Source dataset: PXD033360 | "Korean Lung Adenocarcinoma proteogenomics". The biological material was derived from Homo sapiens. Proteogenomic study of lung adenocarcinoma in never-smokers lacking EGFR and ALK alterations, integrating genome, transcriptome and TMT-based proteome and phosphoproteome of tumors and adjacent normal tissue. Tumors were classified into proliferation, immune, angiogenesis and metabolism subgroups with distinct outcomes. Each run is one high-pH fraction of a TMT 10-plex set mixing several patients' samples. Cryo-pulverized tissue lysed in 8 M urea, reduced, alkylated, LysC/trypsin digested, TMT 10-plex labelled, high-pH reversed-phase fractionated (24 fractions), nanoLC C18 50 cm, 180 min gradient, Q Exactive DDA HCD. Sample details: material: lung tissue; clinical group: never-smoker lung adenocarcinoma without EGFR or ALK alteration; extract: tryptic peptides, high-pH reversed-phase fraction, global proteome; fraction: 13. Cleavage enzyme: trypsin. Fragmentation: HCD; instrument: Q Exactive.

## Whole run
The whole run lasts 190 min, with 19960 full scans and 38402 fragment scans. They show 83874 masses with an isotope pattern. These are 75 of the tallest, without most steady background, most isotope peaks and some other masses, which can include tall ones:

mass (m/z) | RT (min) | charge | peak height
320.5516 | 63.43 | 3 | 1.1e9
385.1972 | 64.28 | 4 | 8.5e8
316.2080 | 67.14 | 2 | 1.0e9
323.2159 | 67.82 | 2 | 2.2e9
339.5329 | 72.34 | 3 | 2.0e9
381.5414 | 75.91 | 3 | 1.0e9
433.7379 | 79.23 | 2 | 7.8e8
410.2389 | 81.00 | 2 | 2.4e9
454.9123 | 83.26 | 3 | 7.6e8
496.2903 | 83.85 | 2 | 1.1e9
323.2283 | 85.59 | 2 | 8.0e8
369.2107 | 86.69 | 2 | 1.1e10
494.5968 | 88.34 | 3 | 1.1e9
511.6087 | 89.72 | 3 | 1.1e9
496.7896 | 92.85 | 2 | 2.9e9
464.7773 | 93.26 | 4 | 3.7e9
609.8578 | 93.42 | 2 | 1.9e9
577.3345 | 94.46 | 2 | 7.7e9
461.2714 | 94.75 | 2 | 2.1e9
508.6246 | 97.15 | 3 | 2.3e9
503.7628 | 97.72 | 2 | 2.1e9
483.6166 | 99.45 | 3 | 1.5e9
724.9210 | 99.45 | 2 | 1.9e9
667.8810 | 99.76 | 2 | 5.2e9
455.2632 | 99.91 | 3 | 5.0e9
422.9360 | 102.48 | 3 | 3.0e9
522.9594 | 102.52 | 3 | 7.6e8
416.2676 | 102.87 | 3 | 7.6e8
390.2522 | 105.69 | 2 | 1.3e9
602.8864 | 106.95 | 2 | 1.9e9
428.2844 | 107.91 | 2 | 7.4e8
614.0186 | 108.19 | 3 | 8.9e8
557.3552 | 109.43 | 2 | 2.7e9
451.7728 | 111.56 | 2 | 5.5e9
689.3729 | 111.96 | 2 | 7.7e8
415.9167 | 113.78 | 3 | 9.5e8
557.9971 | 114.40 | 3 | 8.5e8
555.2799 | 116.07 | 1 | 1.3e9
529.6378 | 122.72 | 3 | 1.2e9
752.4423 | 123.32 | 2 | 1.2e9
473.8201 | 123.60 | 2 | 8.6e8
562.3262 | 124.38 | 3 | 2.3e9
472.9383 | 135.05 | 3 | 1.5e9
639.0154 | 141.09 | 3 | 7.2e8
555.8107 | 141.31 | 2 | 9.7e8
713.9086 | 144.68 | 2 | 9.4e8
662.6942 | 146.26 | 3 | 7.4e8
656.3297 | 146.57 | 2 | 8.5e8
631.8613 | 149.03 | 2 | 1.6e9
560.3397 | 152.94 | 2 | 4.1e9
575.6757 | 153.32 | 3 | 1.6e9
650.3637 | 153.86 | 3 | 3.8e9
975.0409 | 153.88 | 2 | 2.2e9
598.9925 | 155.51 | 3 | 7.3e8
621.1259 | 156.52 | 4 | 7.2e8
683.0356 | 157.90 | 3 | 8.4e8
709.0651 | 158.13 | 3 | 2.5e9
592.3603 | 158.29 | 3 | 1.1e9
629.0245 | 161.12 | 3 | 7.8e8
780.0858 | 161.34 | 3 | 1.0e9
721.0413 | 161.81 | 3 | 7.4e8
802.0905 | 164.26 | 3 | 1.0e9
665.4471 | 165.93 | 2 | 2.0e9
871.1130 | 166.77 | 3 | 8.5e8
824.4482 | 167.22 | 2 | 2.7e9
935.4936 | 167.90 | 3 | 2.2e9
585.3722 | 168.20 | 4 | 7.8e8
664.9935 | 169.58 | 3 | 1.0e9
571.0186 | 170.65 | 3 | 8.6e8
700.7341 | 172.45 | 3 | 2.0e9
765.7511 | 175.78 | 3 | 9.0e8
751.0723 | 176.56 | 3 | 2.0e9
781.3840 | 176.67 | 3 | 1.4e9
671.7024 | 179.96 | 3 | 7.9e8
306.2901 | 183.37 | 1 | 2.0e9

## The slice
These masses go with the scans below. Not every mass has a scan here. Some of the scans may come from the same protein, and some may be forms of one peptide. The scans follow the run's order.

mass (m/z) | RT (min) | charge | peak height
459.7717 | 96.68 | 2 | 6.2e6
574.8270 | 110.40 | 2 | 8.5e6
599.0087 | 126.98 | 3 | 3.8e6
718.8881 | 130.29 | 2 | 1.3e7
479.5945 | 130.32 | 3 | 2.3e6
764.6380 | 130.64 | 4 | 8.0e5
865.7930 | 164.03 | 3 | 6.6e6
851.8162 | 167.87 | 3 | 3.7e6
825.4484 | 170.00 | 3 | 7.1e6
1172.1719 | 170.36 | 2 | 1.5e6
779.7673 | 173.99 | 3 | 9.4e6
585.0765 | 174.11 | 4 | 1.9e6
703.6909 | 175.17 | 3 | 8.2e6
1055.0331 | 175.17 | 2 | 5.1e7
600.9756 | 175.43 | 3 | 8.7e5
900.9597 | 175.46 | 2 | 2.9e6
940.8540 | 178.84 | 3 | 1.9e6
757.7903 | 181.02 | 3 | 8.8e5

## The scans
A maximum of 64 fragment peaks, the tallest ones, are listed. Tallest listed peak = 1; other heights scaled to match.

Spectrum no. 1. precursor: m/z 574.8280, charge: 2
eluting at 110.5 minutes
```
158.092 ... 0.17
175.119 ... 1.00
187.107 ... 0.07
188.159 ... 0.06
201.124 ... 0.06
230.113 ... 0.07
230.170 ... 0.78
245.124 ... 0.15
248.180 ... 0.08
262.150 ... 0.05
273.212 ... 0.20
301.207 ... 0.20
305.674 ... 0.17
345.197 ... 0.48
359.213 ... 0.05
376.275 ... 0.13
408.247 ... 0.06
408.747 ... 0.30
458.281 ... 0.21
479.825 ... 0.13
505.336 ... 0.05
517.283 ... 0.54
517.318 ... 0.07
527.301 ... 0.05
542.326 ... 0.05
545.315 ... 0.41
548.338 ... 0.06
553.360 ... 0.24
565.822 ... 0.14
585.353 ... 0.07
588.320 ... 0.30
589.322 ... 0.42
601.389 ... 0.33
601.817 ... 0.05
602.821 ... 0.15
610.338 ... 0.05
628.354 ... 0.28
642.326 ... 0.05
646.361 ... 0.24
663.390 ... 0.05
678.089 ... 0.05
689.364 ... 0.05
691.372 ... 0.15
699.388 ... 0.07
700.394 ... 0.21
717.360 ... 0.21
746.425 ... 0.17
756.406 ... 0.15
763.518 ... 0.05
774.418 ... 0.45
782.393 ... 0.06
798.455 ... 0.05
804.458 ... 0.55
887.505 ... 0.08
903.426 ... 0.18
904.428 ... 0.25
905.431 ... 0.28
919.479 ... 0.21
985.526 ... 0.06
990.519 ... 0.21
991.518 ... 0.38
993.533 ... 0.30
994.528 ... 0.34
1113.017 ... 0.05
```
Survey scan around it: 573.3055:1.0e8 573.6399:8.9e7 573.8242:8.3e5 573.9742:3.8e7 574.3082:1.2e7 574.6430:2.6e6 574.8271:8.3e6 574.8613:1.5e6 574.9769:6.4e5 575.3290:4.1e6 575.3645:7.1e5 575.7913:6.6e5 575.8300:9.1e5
Best match: [TMT6plex]-DLSTQLSR
Certainty: 99%
Alternative assignments: none
Labelled peaks:
- 158.092: y1-NH3
- 175.119: y1
- 230.170: intact tag
- 245.124: y2-NH3
- 262.150: y2
- 345.197: b1
- 458.281: b2
- 517.318: a3
- 527.301: b3-H2O
- 545.315: b3
- 565.822: prec-H2O^2
- 628.354: b4-H2O
- 646.361: b4
- 691.372: y6
- 746.425: a5
- 756.406: b5-H2O
- 774.418: b5
- 804.458: y7
- 887.505: b6

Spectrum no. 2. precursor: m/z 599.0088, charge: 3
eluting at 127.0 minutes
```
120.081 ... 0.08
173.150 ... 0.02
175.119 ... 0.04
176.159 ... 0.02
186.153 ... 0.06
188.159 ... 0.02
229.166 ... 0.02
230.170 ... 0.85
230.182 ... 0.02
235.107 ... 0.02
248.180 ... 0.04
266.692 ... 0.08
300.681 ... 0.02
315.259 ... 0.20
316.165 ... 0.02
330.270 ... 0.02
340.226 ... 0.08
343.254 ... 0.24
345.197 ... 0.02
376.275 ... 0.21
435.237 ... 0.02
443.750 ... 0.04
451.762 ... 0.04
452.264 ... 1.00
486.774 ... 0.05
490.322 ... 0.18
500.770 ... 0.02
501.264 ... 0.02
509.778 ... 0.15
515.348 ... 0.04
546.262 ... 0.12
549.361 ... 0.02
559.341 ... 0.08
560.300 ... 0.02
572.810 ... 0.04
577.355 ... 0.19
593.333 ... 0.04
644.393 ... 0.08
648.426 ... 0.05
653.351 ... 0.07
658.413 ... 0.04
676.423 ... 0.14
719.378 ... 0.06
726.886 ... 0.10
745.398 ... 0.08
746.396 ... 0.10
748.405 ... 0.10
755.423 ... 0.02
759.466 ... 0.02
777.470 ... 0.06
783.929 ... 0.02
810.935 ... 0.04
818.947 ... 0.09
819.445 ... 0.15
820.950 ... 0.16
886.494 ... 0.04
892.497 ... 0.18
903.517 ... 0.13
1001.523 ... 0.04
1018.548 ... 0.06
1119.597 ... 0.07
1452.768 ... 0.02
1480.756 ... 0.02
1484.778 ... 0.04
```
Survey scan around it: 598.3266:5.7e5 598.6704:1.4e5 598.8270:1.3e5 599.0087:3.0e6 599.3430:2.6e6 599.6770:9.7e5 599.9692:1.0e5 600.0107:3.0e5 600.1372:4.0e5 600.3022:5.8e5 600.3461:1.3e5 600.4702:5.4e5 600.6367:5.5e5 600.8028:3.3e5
Best match: [TMT6plex]-IFSVTN[Deamidated]GGQERK[TMT6plex]
Certainty: 99%
Alternative assignments: none
Labelled peaks:
- 120.081: imm(F)
- 230.170: intact tag
- 235.107: int(FS)
- 266.692: y2^2
- 315.259: a1
- 343.254: b1
- 376.275: y1
- 443.750: y6-NH3^2
- 452.264: y6^2
- 490.322: b2
- 500.770: y7-H2O^2
- 501.264: y7-NH3^2
- 509.778: y7^2
- 515.348: y2-NH3
- 549.361: a3
- 559.341: b3-H2O
- 560.300: y8^2
- 577.355: b3
- 593.333: prec-NH3^3
- 644.393: y3-NH3
- 648.426: a4
- 653.351: y10^2
- 658.413: b4-H2O
- 676.423: b4
- 726.886: y11^2
- 759.466: b5-H2O
- 777.470: b5
- 886.494: y6-NH3
- 892.497: b6
- 903.517: y6
- 1001.523: y7-NH3
- 1018.548: y7
- 1119.597: y8
- 1452.768: y11

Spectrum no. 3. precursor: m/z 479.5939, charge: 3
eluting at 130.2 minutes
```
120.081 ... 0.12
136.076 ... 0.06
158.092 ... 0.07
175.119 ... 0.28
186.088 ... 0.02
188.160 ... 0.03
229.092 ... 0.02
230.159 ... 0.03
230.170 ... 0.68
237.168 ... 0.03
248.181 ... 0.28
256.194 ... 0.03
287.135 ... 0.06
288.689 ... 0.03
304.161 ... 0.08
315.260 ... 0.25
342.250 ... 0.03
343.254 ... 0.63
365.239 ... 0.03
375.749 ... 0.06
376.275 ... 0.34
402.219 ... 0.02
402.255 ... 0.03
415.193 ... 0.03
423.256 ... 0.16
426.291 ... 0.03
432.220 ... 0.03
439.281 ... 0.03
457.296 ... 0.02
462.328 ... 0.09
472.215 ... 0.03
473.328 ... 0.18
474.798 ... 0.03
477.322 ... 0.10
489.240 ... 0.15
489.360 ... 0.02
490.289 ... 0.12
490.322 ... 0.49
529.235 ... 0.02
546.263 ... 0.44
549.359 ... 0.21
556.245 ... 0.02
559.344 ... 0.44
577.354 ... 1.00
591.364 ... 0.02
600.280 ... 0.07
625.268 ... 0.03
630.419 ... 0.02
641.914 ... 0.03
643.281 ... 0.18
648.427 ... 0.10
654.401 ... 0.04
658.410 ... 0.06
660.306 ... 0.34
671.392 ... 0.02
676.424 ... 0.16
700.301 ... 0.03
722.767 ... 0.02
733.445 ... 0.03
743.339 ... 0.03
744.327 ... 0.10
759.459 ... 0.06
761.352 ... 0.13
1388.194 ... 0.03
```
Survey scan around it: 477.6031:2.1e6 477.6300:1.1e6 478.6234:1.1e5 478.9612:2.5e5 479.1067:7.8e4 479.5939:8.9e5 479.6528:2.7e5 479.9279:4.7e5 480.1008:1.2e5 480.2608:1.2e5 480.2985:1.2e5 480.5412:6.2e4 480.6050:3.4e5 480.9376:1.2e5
Compared with scan 2, this peptide measures about 358.24 Da lighter. The peaks in common include that scan's b1, b2, b3 and b4. Moved by the same mass: scan 2's y7 to 660.306 (y6 here), y8 to 761.352 (y7 here).
Best match: [TMT6plex]-IFSVTNGGQER
Certainty: 99%
Alternative assignments: none
Labelled peaks:
- 120.081: imm(F)
- 158.092: y1-NH3
- 175.119: y1
- 186.088: int(GQ)
- 229.092: int(NGG)
- 230.170: intact tag
- 287.135: y2-NH3
- 304.161: y2
- 315.260: a1
- 343.254: b1
- 415.193: y3-NH3
- 432.220: y3
- 462.328: a2
- 472.215: y4-NH3
- 489.240: y4
- 490.322: b2
- 529.235: y5-NH3
- 546.263: y5
- 549.359: a3
- 559.344: b3-H2O
- 577.354: b3
- 643.281: y6-NH3
- 648.427: a4
- 658.410: b4-H2O
- 660.306: y6
- 676.424: b4
- 743.339: y7-H2O
- 744.327: y7-NH3
- 759.459: b5-H2O
- 761.352: y7

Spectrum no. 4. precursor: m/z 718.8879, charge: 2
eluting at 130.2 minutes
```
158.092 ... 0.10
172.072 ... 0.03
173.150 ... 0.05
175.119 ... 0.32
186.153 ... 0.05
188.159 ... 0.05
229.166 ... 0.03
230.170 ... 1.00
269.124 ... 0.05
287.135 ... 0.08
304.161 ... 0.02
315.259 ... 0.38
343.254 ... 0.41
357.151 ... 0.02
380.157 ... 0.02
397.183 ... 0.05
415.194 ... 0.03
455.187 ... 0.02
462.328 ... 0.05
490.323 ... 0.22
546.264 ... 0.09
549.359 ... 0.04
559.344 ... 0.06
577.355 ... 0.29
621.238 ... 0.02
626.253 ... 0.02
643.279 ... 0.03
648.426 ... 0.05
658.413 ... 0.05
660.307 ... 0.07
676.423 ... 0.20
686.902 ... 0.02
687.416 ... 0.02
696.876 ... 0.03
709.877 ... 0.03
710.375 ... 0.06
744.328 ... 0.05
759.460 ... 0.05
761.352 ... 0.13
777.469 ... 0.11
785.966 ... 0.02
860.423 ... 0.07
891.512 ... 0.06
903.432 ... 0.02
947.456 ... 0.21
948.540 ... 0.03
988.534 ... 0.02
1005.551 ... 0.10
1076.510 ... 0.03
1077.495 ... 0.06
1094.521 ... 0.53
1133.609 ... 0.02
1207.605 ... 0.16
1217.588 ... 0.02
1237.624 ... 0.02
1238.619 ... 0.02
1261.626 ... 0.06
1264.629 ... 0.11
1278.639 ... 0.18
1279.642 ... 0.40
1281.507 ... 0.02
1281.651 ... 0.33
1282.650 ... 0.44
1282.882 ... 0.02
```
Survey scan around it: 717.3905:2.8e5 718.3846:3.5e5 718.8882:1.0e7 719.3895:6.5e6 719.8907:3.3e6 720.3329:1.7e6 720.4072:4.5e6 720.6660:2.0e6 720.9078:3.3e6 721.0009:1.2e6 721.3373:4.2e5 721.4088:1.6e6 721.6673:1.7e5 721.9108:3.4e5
Same neutral mass as scan 3, at another charge and at about the same time. The peaks in common include scan 3's b2, b3, b4, y1, y2, y5, y6 and y7.
Best match: [TMT6plex]-IFSVTNGGQER
Certainty: 99%
Alternative assignments: none
Labelled peaks:
- 158.092: y1-NH3
- 172.072: int(NG)
- 175.119: y1
- 230.170: intact tag
- 287.135: y2-NH3
- 304.161: y2
- 315.259: a1
- 343.254: b1
- 357.151: int(NGGQ)
- 415.194: y3-NH3
- 462.328: a2
- 490.323: b2
- 546.264: y5
- 549.359: a3
- 559.344: b3-H2O
- 577.355: b3
- 643.279: y6-NH3
- 648.426: a4
- 658.413: b4-H2O
- 660.307: y6
- 676.423: b4
- 709.877: prec-H2O^2
- 710.375: prec-NH3^2
- 744.328: y7-NH3
- 759.460: b5-H2O
- 761.352: y7
- 777.469: b5
- 860.423: y8
- 891.512: b6
- 947.456: y9
- 948.540: b7
- 988.534: b8-NH3
- 1005.551: b8
- 1076.510: y10-H2O
- 1077.495: y10-NH3
- 1094.521: y10
- 1133.609: b9

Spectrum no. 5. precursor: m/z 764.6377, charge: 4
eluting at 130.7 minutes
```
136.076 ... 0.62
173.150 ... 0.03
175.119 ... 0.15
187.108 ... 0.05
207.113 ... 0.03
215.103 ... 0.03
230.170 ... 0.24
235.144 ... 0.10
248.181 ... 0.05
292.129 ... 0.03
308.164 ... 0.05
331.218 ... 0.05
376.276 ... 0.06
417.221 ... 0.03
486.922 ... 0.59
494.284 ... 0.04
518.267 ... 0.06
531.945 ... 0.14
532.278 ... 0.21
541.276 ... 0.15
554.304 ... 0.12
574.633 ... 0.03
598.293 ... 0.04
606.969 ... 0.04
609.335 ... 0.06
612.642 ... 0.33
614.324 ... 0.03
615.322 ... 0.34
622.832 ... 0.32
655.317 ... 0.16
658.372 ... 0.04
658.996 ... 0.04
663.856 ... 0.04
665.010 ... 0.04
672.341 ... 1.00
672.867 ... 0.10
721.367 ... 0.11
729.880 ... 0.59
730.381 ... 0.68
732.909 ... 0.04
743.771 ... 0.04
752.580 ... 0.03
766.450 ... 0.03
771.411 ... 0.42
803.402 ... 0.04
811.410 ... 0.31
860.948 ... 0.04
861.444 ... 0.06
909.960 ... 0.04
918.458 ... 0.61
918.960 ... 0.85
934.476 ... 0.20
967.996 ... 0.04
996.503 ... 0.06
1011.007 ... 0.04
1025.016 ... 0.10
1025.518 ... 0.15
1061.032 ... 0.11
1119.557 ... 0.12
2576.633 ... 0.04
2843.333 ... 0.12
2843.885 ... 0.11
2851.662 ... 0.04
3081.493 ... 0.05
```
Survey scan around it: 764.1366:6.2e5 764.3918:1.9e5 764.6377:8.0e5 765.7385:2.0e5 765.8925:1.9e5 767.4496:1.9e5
Best match: [TMT6plex]-TYTIRNEHVDYVDVGGAYVGPTQNR as its M+2 isotope
Certainty: 99%
Alternative assignments: none
Labelled peaks:
- 136.076: imm(Y)
- 175.119: y1
- 187.108: int(VD-CO)
- 215.103: int(VD)
- 230.170: intact tag
- 292.129: int(GAY)
- 308.164: y5^2
- 331.218: b1
- 417.221: y3
- 486.922: b10^3
- 494.284: b2
- 518.267: y4
- 541.276: b11^3
- 554.304: b7^2
- 598.293: y5-NH3
- 612.642: b13^3
- 614.324: b8-NH3^2
- 615.322: y5
- 622.832: b8^2
- 655.317: y6-NH3
- 663.856: b9-NH3^2
- 672.341: y6
- 721.367: b10-NH3^2
- 729.880: b10^2
- 730.381: b10^2 isotope
- 771.411: y7
- 811.410: b11^2
- 860.948: b12^2
- 861.444: b12^2 isotope
- 918.458: b13^2
- 918.960: b13^2 isotope
- 934.476: y8
- 967.996: b14^2
- 996.503: b15^2
- 1025.016: b16^2
- 1025.518: b16^2 isotope
- 1119.557: y11

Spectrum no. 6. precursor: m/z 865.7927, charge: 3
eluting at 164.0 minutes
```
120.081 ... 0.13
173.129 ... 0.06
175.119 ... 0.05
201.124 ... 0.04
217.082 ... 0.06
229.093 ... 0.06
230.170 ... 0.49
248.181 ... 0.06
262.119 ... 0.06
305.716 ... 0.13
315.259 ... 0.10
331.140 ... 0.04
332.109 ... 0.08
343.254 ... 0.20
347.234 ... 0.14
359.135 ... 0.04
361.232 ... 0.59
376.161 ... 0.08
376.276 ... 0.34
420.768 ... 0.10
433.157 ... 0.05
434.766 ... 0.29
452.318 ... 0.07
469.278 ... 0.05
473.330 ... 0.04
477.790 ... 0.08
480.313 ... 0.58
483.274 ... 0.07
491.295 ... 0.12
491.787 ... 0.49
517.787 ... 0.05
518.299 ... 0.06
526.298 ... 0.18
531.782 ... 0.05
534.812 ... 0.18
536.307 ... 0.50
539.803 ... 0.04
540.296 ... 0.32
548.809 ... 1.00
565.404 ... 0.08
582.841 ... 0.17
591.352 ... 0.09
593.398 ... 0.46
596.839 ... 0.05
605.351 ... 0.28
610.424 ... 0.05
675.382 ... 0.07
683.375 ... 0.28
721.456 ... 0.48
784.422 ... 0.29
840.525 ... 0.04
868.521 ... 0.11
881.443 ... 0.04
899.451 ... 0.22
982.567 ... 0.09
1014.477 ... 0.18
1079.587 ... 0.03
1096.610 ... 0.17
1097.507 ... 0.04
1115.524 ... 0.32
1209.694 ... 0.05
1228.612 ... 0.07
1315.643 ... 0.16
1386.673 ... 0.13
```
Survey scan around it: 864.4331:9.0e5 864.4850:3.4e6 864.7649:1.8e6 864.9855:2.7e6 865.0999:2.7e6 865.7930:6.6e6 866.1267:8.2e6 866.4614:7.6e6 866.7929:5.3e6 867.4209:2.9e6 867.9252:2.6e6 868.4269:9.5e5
Best match: [TMT6plex]-IHLQFNNIASITDDTFC[Carbamidomethyl]K[TMT6plex]
Certainty: 99%
Alternative assignments: none
Labelled peaks:
- 120.081: imm(F)
- 173.129: int(SI-CO)
- 201.124: int(SI)
- 217.082: int(TD)
- 229.093: int(NN)
- 230.170: intact tag
- 262.119: int(FN)
- 315.259: a1
- 332.109: int(TDD)
- 343.254: b1
- 361.232: b4^2
- 376.161: int(FNN)
- 376.276: y1
- 433.157: int(TDDT)
- 434.766: b5^2
- 452.318: a2
- 480.313: b2
- 483.274: b6-NH3^2
- 491.787: b6^2
- 518.299: y2-H2O
- 536.307: y2
- 539.803: b7-H2O^2
- 540.296: b7-NH3^2
- 548.809: b7^2
- 565.404: a3
- 593.398: b3
- 596.839: b8-NH3^2
- 605.351: b8^2
- 675.382: b10-H2O^2
- 683.375: y3
- 721.456: b4
- 784.422: y4
- 840.525: a5
- 868.521: b5
- 881.443: y5-H2O
- 899.451: y5
- 982.567: b6
- 1014.477: y6
- 1079.587: b7-NH3
- 1096.610: b7
- 1097.507: y7-H2O
- 1115.524: y7
- 1209.694: b8
- 1228.612: y8
- 1315.643: y9
- 1386.673: y10

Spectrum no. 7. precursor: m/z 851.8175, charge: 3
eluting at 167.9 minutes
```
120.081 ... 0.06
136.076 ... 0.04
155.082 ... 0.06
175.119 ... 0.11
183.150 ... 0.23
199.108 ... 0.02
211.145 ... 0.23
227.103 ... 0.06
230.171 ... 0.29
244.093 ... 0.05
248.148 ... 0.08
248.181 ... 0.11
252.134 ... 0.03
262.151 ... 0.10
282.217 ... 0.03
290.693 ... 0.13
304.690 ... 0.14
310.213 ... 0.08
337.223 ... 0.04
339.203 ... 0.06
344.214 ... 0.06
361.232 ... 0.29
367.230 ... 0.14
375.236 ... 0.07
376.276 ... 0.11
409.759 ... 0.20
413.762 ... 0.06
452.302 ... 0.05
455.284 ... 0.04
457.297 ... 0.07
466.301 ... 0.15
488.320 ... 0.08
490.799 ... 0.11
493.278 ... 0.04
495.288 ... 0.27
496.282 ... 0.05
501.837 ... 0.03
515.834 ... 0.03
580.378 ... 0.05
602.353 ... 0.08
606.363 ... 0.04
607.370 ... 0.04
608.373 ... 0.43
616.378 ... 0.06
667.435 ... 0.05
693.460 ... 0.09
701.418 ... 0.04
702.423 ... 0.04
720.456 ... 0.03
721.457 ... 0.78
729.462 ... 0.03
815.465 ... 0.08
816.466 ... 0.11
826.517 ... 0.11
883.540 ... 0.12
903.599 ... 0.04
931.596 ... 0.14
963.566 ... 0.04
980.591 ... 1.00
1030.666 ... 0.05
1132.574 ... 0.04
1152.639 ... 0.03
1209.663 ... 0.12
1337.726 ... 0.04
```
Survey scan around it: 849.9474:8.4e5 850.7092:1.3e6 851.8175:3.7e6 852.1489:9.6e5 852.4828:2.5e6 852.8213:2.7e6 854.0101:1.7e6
Best match: [TMT6plex]-HQLLPLVADGAGGDPGPLQLLSR
Certainty: 99%
Alternative assignments: none
Labelled peaks:
- 155.082: int(PG)
- 175.119: y1
- 183.150: int(LP-CO)
- 211.145: int(LP)
- 230.171: intact tag
- 244.093: int(ADG)
- 248.148: b2^2
- 252.134: int(PGP)
- 262.151: y2
- 304.690: b3^2
- 310.213: int(PLV)
- 339.203: int(PLQ)
- 361.232: b4^2
- 367.230: b1
- 375.236: y3
- 409.759: b5^2
- 413.762: y7^2
- 457.297: b6-H2O^2
- 466.301: b6^2
- 488.320: y4
- 490.799: y9^2
- 493.278: int(PGPLQ)
- 495.288: b2
- 515.834: b7^2
- 580.378: a3
- 606.363: int(PGPLQL)
- 608.373: b3
- 616.378: y5
- 693.460: a4
- 721.457: b4
- 729.462: y6
- 826.517: y7
- 883.540: y8
- 903.599: a6
- 931.596: b6
- 963.566: y9-NH3
- 980.591: y9
- 1030.666: b7
- 1152.639: y11
- 1209.663: y12
- 1337.726: y14

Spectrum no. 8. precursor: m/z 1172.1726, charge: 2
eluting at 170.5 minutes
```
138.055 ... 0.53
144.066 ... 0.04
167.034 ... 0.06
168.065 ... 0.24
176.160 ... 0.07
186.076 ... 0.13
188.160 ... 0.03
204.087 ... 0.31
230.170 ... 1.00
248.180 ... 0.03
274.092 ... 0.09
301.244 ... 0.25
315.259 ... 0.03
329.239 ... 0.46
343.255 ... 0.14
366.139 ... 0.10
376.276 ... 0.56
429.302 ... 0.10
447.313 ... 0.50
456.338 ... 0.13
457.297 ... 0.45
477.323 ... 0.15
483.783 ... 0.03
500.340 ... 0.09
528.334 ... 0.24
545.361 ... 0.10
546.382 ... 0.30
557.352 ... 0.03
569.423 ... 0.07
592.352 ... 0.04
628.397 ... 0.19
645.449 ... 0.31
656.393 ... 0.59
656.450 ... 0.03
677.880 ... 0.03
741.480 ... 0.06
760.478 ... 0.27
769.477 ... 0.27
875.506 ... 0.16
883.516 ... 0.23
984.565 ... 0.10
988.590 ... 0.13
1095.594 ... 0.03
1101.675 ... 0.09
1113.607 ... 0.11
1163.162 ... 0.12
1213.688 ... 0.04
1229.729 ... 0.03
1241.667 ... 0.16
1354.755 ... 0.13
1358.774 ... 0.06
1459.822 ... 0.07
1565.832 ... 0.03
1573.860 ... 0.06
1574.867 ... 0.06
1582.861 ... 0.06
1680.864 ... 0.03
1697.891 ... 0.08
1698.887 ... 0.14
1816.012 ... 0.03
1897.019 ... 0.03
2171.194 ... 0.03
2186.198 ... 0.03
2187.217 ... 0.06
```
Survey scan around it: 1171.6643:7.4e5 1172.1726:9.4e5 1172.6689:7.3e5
Best match: [TMT6plex]-VQAQLNTEQLLDDVVAK[TMT6plex] as its M+1 isotope
Certainty: 99%
Alternative assignments: none
Labelled peaks:
- 230.170: intact tag
- 301.244: a1
- 329.239: b1
- 376.276: y1
- 429.302: a2
- 447.313: y2
- 457.297: b2
- 500.340: a3
- 528.334: b3
- 546.382: y3
- 628.397: a4
- 645.449: y4
- 656.393: b4
- 741.480: a5
- 760.478: y5
- 769.477: b5
- 875.506: y6
- 883.516: b6
- 984.565: b7
- 988.590: y7
- 1095.594: b8-H2O
- 1101.675: y8
- 1113.607: b8
- 1163.162: prec-NH3^2
- 1229.729: y9
- 1241.667: b9
- 1354.755: b10
- 1358.774: y10
- 1459.822: y11
- 1565.832: b12-NH3
- 1573.860: y12
- 1574.867: y12 isotope
- 1582.861: b12
- 1680.864: b13-NH3
- 1697.891: b13
- 1698.887: b13 isotope

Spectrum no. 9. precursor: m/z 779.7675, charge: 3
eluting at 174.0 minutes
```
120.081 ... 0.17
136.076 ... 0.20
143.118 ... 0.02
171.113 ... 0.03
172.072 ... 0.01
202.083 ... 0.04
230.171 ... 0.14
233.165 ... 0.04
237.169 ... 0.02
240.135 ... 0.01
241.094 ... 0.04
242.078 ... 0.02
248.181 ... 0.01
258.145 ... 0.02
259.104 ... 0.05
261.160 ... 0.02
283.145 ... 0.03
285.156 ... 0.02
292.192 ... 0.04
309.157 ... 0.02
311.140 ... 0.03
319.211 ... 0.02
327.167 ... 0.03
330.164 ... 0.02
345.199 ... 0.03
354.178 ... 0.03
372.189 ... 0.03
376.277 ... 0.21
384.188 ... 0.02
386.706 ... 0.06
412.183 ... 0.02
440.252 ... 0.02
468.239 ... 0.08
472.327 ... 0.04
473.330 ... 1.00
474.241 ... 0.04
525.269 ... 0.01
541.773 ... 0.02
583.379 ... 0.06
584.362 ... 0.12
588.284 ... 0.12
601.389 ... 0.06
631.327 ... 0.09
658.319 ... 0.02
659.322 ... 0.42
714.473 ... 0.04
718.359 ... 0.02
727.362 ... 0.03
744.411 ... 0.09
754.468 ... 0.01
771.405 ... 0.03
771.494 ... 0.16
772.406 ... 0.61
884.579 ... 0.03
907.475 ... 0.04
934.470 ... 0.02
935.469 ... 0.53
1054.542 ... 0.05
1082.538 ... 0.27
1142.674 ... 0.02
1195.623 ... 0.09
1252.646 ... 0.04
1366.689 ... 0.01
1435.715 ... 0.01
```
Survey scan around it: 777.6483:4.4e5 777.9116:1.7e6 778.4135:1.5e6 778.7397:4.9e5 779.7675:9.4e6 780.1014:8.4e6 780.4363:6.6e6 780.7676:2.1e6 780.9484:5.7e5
Best match: [TMT6plex]-DENAIYFLGNSLGLQPK[TMT6plex]
Certainty: 99%
Alternative assignments: none
Labelled peaks:
- 120.081: imm(F)
- 136.076: imm(Y)
- 143.118: int(LG-CO)
- 171.113: int(LG)
- 172.072: int(GN)
- 202.083: int(NS)
- 230.171: intact tag
- 233.165: int(FL-CO)
- 237.169: y2^2
- 240.135: int(SLG-H2O)
- 241.094: int(GNS-H2O)
- 258.145: int(SLG)
- 259.104: int(GNS)
- 261.160: int(FL)
- 283.145: int(YF-CO)
- 285.156: int(LGN)
- 311.140: int(YF)
- 345.199: b1
- 372.189: int(LGNS)
- 376.277: y1
- 473.330: y2
- 474.241: b2
- 583.379: y3-H2O
- 584.362: y3-NH3
- 588.284: b3
- 601.389: y3
- 631.327: a4
- 659.322: b4
- 714.473: y4
- 744.411: a5
- 754.468: y5-NH3
- 771.494: y5
- 772.406: b5
- 884.579: y6
- 907.475: a6
- 935.469: b6
- 1054.542: a7
- 1082.538: b7
- 1142.674: y9
- 1195.623: b8
- 1252.646: b9
- 1366.689: b10
- 1435.715: b11-H2O

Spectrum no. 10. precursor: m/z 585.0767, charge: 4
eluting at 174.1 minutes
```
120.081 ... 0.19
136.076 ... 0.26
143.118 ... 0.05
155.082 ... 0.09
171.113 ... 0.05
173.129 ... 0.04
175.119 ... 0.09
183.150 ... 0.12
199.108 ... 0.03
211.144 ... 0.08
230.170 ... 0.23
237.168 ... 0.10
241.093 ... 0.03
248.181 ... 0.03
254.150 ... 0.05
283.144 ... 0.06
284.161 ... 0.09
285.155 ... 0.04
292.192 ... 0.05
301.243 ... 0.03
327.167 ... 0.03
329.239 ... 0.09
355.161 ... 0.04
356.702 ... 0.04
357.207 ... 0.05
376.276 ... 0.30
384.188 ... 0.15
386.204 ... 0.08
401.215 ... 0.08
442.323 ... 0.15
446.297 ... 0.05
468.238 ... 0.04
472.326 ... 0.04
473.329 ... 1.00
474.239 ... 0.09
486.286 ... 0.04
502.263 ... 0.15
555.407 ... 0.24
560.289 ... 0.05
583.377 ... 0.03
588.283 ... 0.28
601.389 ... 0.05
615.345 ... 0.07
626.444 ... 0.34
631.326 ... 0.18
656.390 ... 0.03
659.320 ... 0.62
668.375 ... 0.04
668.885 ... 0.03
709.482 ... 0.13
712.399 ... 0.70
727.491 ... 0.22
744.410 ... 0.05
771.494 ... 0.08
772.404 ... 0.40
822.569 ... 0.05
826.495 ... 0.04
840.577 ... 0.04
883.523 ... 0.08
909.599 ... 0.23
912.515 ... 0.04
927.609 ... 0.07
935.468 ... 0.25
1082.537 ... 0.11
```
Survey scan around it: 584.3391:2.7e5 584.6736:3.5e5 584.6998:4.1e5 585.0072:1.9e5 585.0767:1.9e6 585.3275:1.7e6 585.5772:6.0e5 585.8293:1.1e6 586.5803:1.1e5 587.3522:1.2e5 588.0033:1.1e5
The same neutral mass as scan 9, at another charge and at about the same time. Recurring here: scan 9's b5, b6, b7, y1, y2, y2^2, y3 and y5.
Best match: [TMT6plex]-DENAIYFLGNSLGLQPK[TMT6plex]
Certainty: 99%
Alternative assignments: none
Labelled peaks:
- 120.081: imm(F)
- 136.076: imm(Y)
- 143.118: int(LG-CO)
- 171.113: int(LG)
- 230.170: intact tag
- 237.168: y2^2
- 285.155: int(LGN)
- 376.276: y1
- 473.329: y2
- 474.239: b2
- 560.289: a3
- 583.377: y3-H2O
- 588.283: b3
- 601.389: y3
- 631.326: a4
- 659.320: b4
- 744.410: a5
- 771.494: y5
- 772.404: b5
- 935.468: b6
- 1082.537: b7
Further peaks fit a co-eluting peptide: [TMT6plex]-VLLATLSIPITPER (3+), giving y1 175.119, y3 401.215, b2 442.323, y4 502.263, b3 555.407, y5 615.345, b4 626.444, y6 712.399, b5 727.491, b6 840.577, y8 912.515, b7 927.609

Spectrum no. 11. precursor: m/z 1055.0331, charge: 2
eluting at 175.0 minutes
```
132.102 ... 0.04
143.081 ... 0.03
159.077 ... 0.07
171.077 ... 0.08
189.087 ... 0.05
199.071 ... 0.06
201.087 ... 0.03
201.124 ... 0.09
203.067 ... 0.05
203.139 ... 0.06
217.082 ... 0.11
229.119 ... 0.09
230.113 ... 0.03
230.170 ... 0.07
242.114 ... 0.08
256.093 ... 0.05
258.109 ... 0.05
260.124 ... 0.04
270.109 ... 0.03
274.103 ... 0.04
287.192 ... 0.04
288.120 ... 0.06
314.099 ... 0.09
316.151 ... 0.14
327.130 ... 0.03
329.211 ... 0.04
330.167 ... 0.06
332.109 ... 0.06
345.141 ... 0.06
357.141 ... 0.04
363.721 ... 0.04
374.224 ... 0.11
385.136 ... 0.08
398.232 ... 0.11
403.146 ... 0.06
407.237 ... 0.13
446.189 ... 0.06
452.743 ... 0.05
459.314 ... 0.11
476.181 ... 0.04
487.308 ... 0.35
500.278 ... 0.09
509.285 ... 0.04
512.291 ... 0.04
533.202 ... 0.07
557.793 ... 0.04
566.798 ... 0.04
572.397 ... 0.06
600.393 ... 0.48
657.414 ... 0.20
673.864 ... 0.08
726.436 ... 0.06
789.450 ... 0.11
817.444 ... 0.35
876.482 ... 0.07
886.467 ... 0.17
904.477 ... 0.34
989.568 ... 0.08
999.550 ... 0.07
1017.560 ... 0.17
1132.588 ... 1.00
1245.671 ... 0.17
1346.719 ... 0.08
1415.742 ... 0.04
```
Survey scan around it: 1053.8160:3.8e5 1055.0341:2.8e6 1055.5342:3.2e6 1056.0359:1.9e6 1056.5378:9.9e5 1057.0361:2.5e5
Best match: [TMT6plex]-GSLLGC[Carbamidomethyl]SIDITSAADSEAI
Certainty: 99%
Alternative assignments: none
Labelled peaks:
- 132.102: y1
- 143.081: int(AA)
- 159.077: int(SA)
- 171.077: int(TS-H2O)
- 189.087: int(TS)
- 199.071: int(SE-H2O)
- 201.087: int(EA)
- 201.124: int(SL)
- 203.067: int(DS)
- 203.139: y2
- 217.082: int(SE)
- 229.119: int(ID)
- 230.113: int(SAA)
- 230.170: intact tag
- 242.114: int(TSA-H2O)
- 256.093: int(ADS-H2O)
- 258.109: int(AAD)
- 260.124: int(TSA)
- 270.109: int(SEA-H2O)
- 274.103: int(ADS)
- 287.192: b1
- 288.120: int(SEA)
- 314.099: int(DSE-H2O)
- 316.151: int(SID)
- 330.167: int(DIT)
- 332.109: int(DSE)
- 345.141: int(SAAD)
- 374.224: b2
- 403.146: int(ADSE)
- 459.314: a3
- 476.181: int(C[Carbamidomethyl]SID)
- 487.308: b3
- 572.397: a4
- 600.393: b4
- 657.414: b5
- 789.450: a6
- 817.444: b6
- 876.482: a7
- 886.467: b7-H2O
- 904.477: b7
- 989.568: a8
- 999.550: b8-H2O
- 1017.560: b8
- 1132.588: b9
- 1245.671: b10
- 1346.719: b11
- 1415.742: b12-H2O

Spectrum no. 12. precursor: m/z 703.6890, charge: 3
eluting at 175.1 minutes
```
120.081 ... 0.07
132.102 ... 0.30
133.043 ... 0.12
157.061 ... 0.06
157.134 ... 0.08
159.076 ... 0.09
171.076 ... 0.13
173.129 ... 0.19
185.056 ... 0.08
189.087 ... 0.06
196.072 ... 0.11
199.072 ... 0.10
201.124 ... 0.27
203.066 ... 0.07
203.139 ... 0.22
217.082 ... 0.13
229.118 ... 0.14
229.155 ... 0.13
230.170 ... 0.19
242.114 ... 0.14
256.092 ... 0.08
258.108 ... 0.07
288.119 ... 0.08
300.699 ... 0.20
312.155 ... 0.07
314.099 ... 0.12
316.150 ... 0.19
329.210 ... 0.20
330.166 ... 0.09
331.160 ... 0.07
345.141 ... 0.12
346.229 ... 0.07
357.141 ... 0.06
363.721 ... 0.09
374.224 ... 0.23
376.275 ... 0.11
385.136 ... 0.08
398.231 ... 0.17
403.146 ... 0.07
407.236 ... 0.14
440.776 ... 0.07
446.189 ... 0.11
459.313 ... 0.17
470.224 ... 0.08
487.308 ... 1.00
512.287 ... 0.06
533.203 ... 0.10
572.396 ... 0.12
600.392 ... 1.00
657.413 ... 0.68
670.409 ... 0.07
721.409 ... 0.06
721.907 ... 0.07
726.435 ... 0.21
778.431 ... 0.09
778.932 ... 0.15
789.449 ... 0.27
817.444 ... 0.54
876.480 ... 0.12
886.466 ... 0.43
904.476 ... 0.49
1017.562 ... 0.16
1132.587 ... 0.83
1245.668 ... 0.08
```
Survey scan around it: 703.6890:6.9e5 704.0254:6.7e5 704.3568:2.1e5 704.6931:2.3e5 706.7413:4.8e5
The same neutral mass as scan 11, at another charge and at about the same time. Recurring here: that scan's b5, b6, b7, b8, b9, b10, y1 and y2.
Best match: [TMT6plex]-GSLLGC[Carbamidomethyl]SIDITSAADSEAI
Certainty: 99%
Alternative assignments: none
Labelled peaks:
- 132.102: y1
- 133.043: imm(C(cam))
- 159.076: int(SA)
- 171.076: int(TS-H2O)
- 173.129: int(SL-CO)
- 185.056: int(DS-H2O)
- 189.087: int(TS)
- 199.072: int(SE-H2O)
- 201.124: int(SL)
- 203.066: int(DS)
- 203.139: y2
- 217.082: int(SE)
- 229.118: int(ID)
- 230.170: intact tag
- 258.108: int(AAD)
- 288.119: int(SEA)
- 312.155: int(DIT-H2O)
- 316.150: int(SID)
- 330.166: int(DIT)
- 331.160: int(TSAA)
- 345.141: int(SAAD)
- 346.229: a2
- 374.224: b2
- 403.146: int(ADSE)
- 459.313: a3
- 487.308: b3
- 572.396: a4
- 600.392: b4
- 657.413: b5
- 789.449: a6
- 817.444: b6
- 876.480: a7
- 886.466: b7-H2O
- 904.476: b7
- 1017.562: b8
- 1132.587: b9
- 1245.668: b10

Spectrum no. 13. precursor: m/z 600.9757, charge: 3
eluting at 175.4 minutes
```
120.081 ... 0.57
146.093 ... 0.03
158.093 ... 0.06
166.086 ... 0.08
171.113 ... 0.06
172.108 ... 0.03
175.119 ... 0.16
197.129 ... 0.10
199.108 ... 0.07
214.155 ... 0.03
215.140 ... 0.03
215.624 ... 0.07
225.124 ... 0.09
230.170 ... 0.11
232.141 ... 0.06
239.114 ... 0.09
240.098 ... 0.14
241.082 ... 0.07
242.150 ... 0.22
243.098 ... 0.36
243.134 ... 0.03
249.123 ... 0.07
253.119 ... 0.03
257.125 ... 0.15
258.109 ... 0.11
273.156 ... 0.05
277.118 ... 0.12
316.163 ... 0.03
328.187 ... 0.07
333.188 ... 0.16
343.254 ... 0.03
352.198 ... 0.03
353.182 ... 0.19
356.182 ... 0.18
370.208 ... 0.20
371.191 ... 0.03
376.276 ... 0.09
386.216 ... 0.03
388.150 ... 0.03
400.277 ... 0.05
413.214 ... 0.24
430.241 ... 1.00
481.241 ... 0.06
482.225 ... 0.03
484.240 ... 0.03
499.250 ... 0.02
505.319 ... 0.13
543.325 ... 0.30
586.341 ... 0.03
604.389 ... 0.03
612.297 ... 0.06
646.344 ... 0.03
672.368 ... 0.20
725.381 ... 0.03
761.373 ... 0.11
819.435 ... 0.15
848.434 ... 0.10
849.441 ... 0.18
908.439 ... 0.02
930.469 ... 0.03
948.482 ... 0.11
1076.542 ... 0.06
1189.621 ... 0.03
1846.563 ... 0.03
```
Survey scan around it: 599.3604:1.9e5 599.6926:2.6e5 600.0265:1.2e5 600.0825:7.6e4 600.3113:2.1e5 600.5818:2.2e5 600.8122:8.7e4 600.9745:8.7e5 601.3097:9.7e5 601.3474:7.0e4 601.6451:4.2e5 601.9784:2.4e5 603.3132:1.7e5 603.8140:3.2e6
Best match: [Acetyl]-AELQQLQEFEIPTGR
Certainty: 99%
Alternative assignments: none
Labelled peaks:
- 120.081: imm(F)
- 158.093: y1-NH3
- 171.113: int(PT-CO)
- 175.119: y1
- 199.108: int(PT)
- 214.155: int(LQ-CO)
- 215.140: int(EL-CO)
- 215.624: y4^2
- 225.124: int(EL-H2O)
- 232.141: y2
- 240.098: int(QE-H2O)
- 242.150: int(LQ)
- 243.098: b2
- 243.134: int(EL)
- 249.123: int(EF-CO)
- 257.125: int(QQ)
- 258.109: int(QE)
- 277.118: int(EF)
- 316.163: y3-NH3
- 328.187: a3
- 333.188: y3
- 353.182: int(ELQ-H2O)
- 356.182: b3
- 370.208: int(LQQ)
- 371.191: int(ELQ)
- 413.214: y4-NH3
- 430.241: y4
- 484.240: b4
- 499.250: int(ELQQ)
- 543.325: y5
- 612.297: b5
- 672.368: y6
- 725.381: b6
- 819.435: y7
- 930.469: y8-H2O
- 948.482: y8
- 1076.542: y9
- 1189.621: y10

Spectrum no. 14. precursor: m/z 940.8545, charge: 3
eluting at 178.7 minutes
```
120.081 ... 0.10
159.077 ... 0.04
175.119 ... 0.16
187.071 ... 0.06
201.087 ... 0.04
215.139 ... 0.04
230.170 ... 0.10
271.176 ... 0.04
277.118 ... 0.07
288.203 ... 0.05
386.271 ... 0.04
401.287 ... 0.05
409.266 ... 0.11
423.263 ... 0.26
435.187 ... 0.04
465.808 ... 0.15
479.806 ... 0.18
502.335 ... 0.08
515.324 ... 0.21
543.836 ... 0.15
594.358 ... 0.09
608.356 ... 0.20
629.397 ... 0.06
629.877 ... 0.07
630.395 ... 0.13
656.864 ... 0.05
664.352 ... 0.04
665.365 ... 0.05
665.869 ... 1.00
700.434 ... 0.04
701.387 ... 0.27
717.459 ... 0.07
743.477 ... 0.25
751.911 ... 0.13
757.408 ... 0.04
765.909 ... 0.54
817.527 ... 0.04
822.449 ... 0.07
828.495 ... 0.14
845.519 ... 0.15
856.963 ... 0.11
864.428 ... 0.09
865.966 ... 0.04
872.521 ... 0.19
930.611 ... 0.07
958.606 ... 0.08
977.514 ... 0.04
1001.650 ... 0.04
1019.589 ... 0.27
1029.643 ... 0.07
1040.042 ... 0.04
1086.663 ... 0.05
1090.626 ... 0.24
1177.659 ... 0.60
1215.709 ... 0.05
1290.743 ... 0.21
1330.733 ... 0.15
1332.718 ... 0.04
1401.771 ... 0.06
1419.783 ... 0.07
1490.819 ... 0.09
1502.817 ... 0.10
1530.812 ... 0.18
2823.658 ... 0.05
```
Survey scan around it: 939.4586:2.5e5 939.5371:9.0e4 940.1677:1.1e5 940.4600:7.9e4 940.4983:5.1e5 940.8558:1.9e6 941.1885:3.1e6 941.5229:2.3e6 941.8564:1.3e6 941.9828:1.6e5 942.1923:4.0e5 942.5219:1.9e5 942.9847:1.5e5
Best match: [TMT6plex]-RLFAQLAGEDAEISAFELQTILR
Certainty: 99%
Alternative assignments: none
Labelled peaks:
- 120.081: imm(F)
- 159.077: int(SA)
- 175.119: y1
- 187.071: int(GE)
- 201.087: int(AE)
- 215.139: int(TI)
- 230.170: intact tag
- 271.176: y2-NH3
- 277.118: int(FE)
- 288.203: y2
- 386.271: b1
- 401.287: y3
- 423.263: b5^2
- 435.187: int(SAFE)
- 479.806: b6^2
- 502.335: y4
- 515.324: b7^2
- 543.836: b8^2
- 608.356: b9^2
- 629.397: b3-NH3
- 630.395: y5
- 656.864: b10-H2O^2
- 665.869: b10^2
- 700.434: b4-NH3
- 701.387: b11^2
- 717.459: b4
- 743.477: y6
- 765.909: b12^2
- 817.527: a5
- 822.449: b13^2
- 828.495: b5-NH3
- 845.519: b5
- 856.963: b14-H2O^2
- 865.966: b14^2
- 872.521: y7
- 930.611: a6
- 958.606: b6
- 1001.650: a7
- 1019.589: y8
- 1029.643: b7
- 1086.663: b8
- 1090.626: y9
- 1177.659: y10
- 1215.709: b9
- 1290.743: y11
- 1330.733: b10
- 1401.771: b11
- 1419.783: y12
- 1490.819: y13
- 1502.817: a12
- 1530.812: b12

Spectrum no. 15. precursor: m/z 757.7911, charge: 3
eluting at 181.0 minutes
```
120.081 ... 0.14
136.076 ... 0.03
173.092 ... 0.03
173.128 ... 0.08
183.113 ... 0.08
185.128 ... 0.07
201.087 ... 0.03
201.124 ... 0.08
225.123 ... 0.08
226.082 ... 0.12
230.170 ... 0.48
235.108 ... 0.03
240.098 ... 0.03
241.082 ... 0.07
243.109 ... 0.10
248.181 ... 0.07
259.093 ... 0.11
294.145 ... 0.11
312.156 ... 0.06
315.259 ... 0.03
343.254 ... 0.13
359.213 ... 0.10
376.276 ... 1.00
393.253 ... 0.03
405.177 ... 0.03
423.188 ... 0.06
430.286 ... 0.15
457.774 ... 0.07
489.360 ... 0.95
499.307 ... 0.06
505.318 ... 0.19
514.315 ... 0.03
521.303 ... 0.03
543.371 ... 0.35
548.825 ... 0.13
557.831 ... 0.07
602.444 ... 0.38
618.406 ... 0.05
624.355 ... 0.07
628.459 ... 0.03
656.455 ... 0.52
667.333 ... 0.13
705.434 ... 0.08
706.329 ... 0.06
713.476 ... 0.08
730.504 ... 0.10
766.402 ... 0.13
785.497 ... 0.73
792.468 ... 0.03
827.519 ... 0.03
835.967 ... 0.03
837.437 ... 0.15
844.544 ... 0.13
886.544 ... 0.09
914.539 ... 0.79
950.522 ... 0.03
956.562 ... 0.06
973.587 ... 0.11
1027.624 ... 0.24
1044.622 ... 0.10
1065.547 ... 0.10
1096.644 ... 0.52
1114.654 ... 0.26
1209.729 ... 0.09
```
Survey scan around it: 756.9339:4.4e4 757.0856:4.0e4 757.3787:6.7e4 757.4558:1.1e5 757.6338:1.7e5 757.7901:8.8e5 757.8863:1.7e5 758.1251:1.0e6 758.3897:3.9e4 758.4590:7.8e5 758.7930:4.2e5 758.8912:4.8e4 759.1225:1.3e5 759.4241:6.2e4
Best match: [TMT6plex]-LSLLEELSLAENQLLK[TMT6plex]
Certainty: 99%
Alternative assignments: none
Labelled peaks:
- 173.092: int(AE-CO)
- 173.128: int(SL-CO)
- 183.113: int(SL-H2O)
- 185.128: int(LA)
- 201.087: int(AE)
- 201.124: int(SL)
- 230.170: intact tag
- 241.082: int(EE-H2O)
- 243.109: int(NQ)
- 259.093: int(EE)
- 315.259: a1
- 343.254: b1
- 376.276: y1
- 430.286: b2
- 489.360: y2
- 543.371: b3
- 602.444: y3
- 628.459: a4
- 656.455: b4
- 713.476: y4-NH3
- 730.504: y4
- 785.497: b5
- 827.519: y5-NH3
- 844.544: y5
- 886.544: a6
- 914.539: b6
- 956.562: y6-NH3
- 973.587: y6
- 1027.624: b7
- 1044.622: y7
- 1096.644: b8-H2O
- 1114.654: b8
- 1209.729: b9-H2O

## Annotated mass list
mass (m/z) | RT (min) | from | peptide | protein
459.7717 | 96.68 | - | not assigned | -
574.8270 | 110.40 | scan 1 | [TMT6plex]-DLSTQLSR | ABI3
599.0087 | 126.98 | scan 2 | [TMT6plex]-IFSVTN[Deamidated]GGQERK[TMT6plex] | MAOA
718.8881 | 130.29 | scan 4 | [TMT6plex]-IFSVTNGGQER | MAOA
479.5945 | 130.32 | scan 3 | [TMT6plex]-IFSVTNGGQER | MAOA
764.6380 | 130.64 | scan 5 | [TMT6plex]-TYTIRNEHVDYVDVGGAYVGPTQNR as its M+2 isotope | MAOA
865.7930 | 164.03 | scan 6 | [TMT6plex]-IHLQFNNIASITDDTFC[Carbamidomethyl]K[TMT6plex] | OGN
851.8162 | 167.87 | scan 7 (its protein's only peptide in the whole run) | [TMT6plex]-HQLLPLVADGAGGDPGPLQLLSR | MIB2 (rests on one peptide)
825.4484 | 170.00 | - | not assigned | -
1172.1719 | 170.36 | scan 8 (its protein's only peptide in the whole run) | [TMT6plex]-VQAQLNTEQLLDDVVAK[TMT6plex] as its M+1 isotope | FYTTD1 (rests on one peptide)
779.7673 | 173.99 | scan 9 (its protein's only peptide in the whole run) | [TMT6plex]-DENAIYFLGNSLGLQPK[TMT6plex] | KYNU (rests on one peptide)
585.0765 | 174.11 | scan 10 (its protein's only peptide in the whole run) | [TMT6plex]-DENAIYFLGNSLGLQPK[TMT6plex] | KYNU (rests on one peptide)
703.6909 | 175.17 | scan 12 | [TMT6plex]-GSLLGC[Carbamidomethyl]SIDITSAADSEAI | CAPN2
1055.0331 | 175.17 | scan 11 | [TMT6plex]-GSLLGC[Carbamidomethyl]SIDITSAADSEAI | CAPN2
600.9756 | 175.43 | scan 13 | [Acetyl]-AELQQLQEFEIPTGR | ABI3
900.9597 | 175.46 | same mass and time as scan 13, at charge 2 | [Acetyl]-AELQQLQEFEIPTGR | ABI3
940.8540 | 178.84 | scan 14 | [TMT6plex]-RLFAQLAGEDAEISAFELQTILR | CAPN2
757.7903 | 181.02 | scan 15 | [TMT6plex]-LSLLEELSLAENQLLK[TMT6plex] | OGN

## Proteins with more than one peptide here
- Scans 1 and 13: 2 peptides of ABI gene family member 3 (ABI3, Q9P2A4). These scans cover residues 2-16 and 155-162 of its 366 residues.
- Scans 2, 3, 4 and 5: 3 peptides of Amine oxidase [flavin-containing] A (MAOA, P21397). These scans cover residues 52-76 and 207-218 of its 527 residues.
- Scans 6 and 15: 2 peptides of Mimecan (OGN, P20774). These scans cover residues 166-181 and 239-256 of its 298 residues.
- Scans 11, 12 and 14: 2 peptides of Calpain-2 catalytic subunit (CAPN2, P17655). These scans cover residues 235-253 and 536-558 of its 700 residues.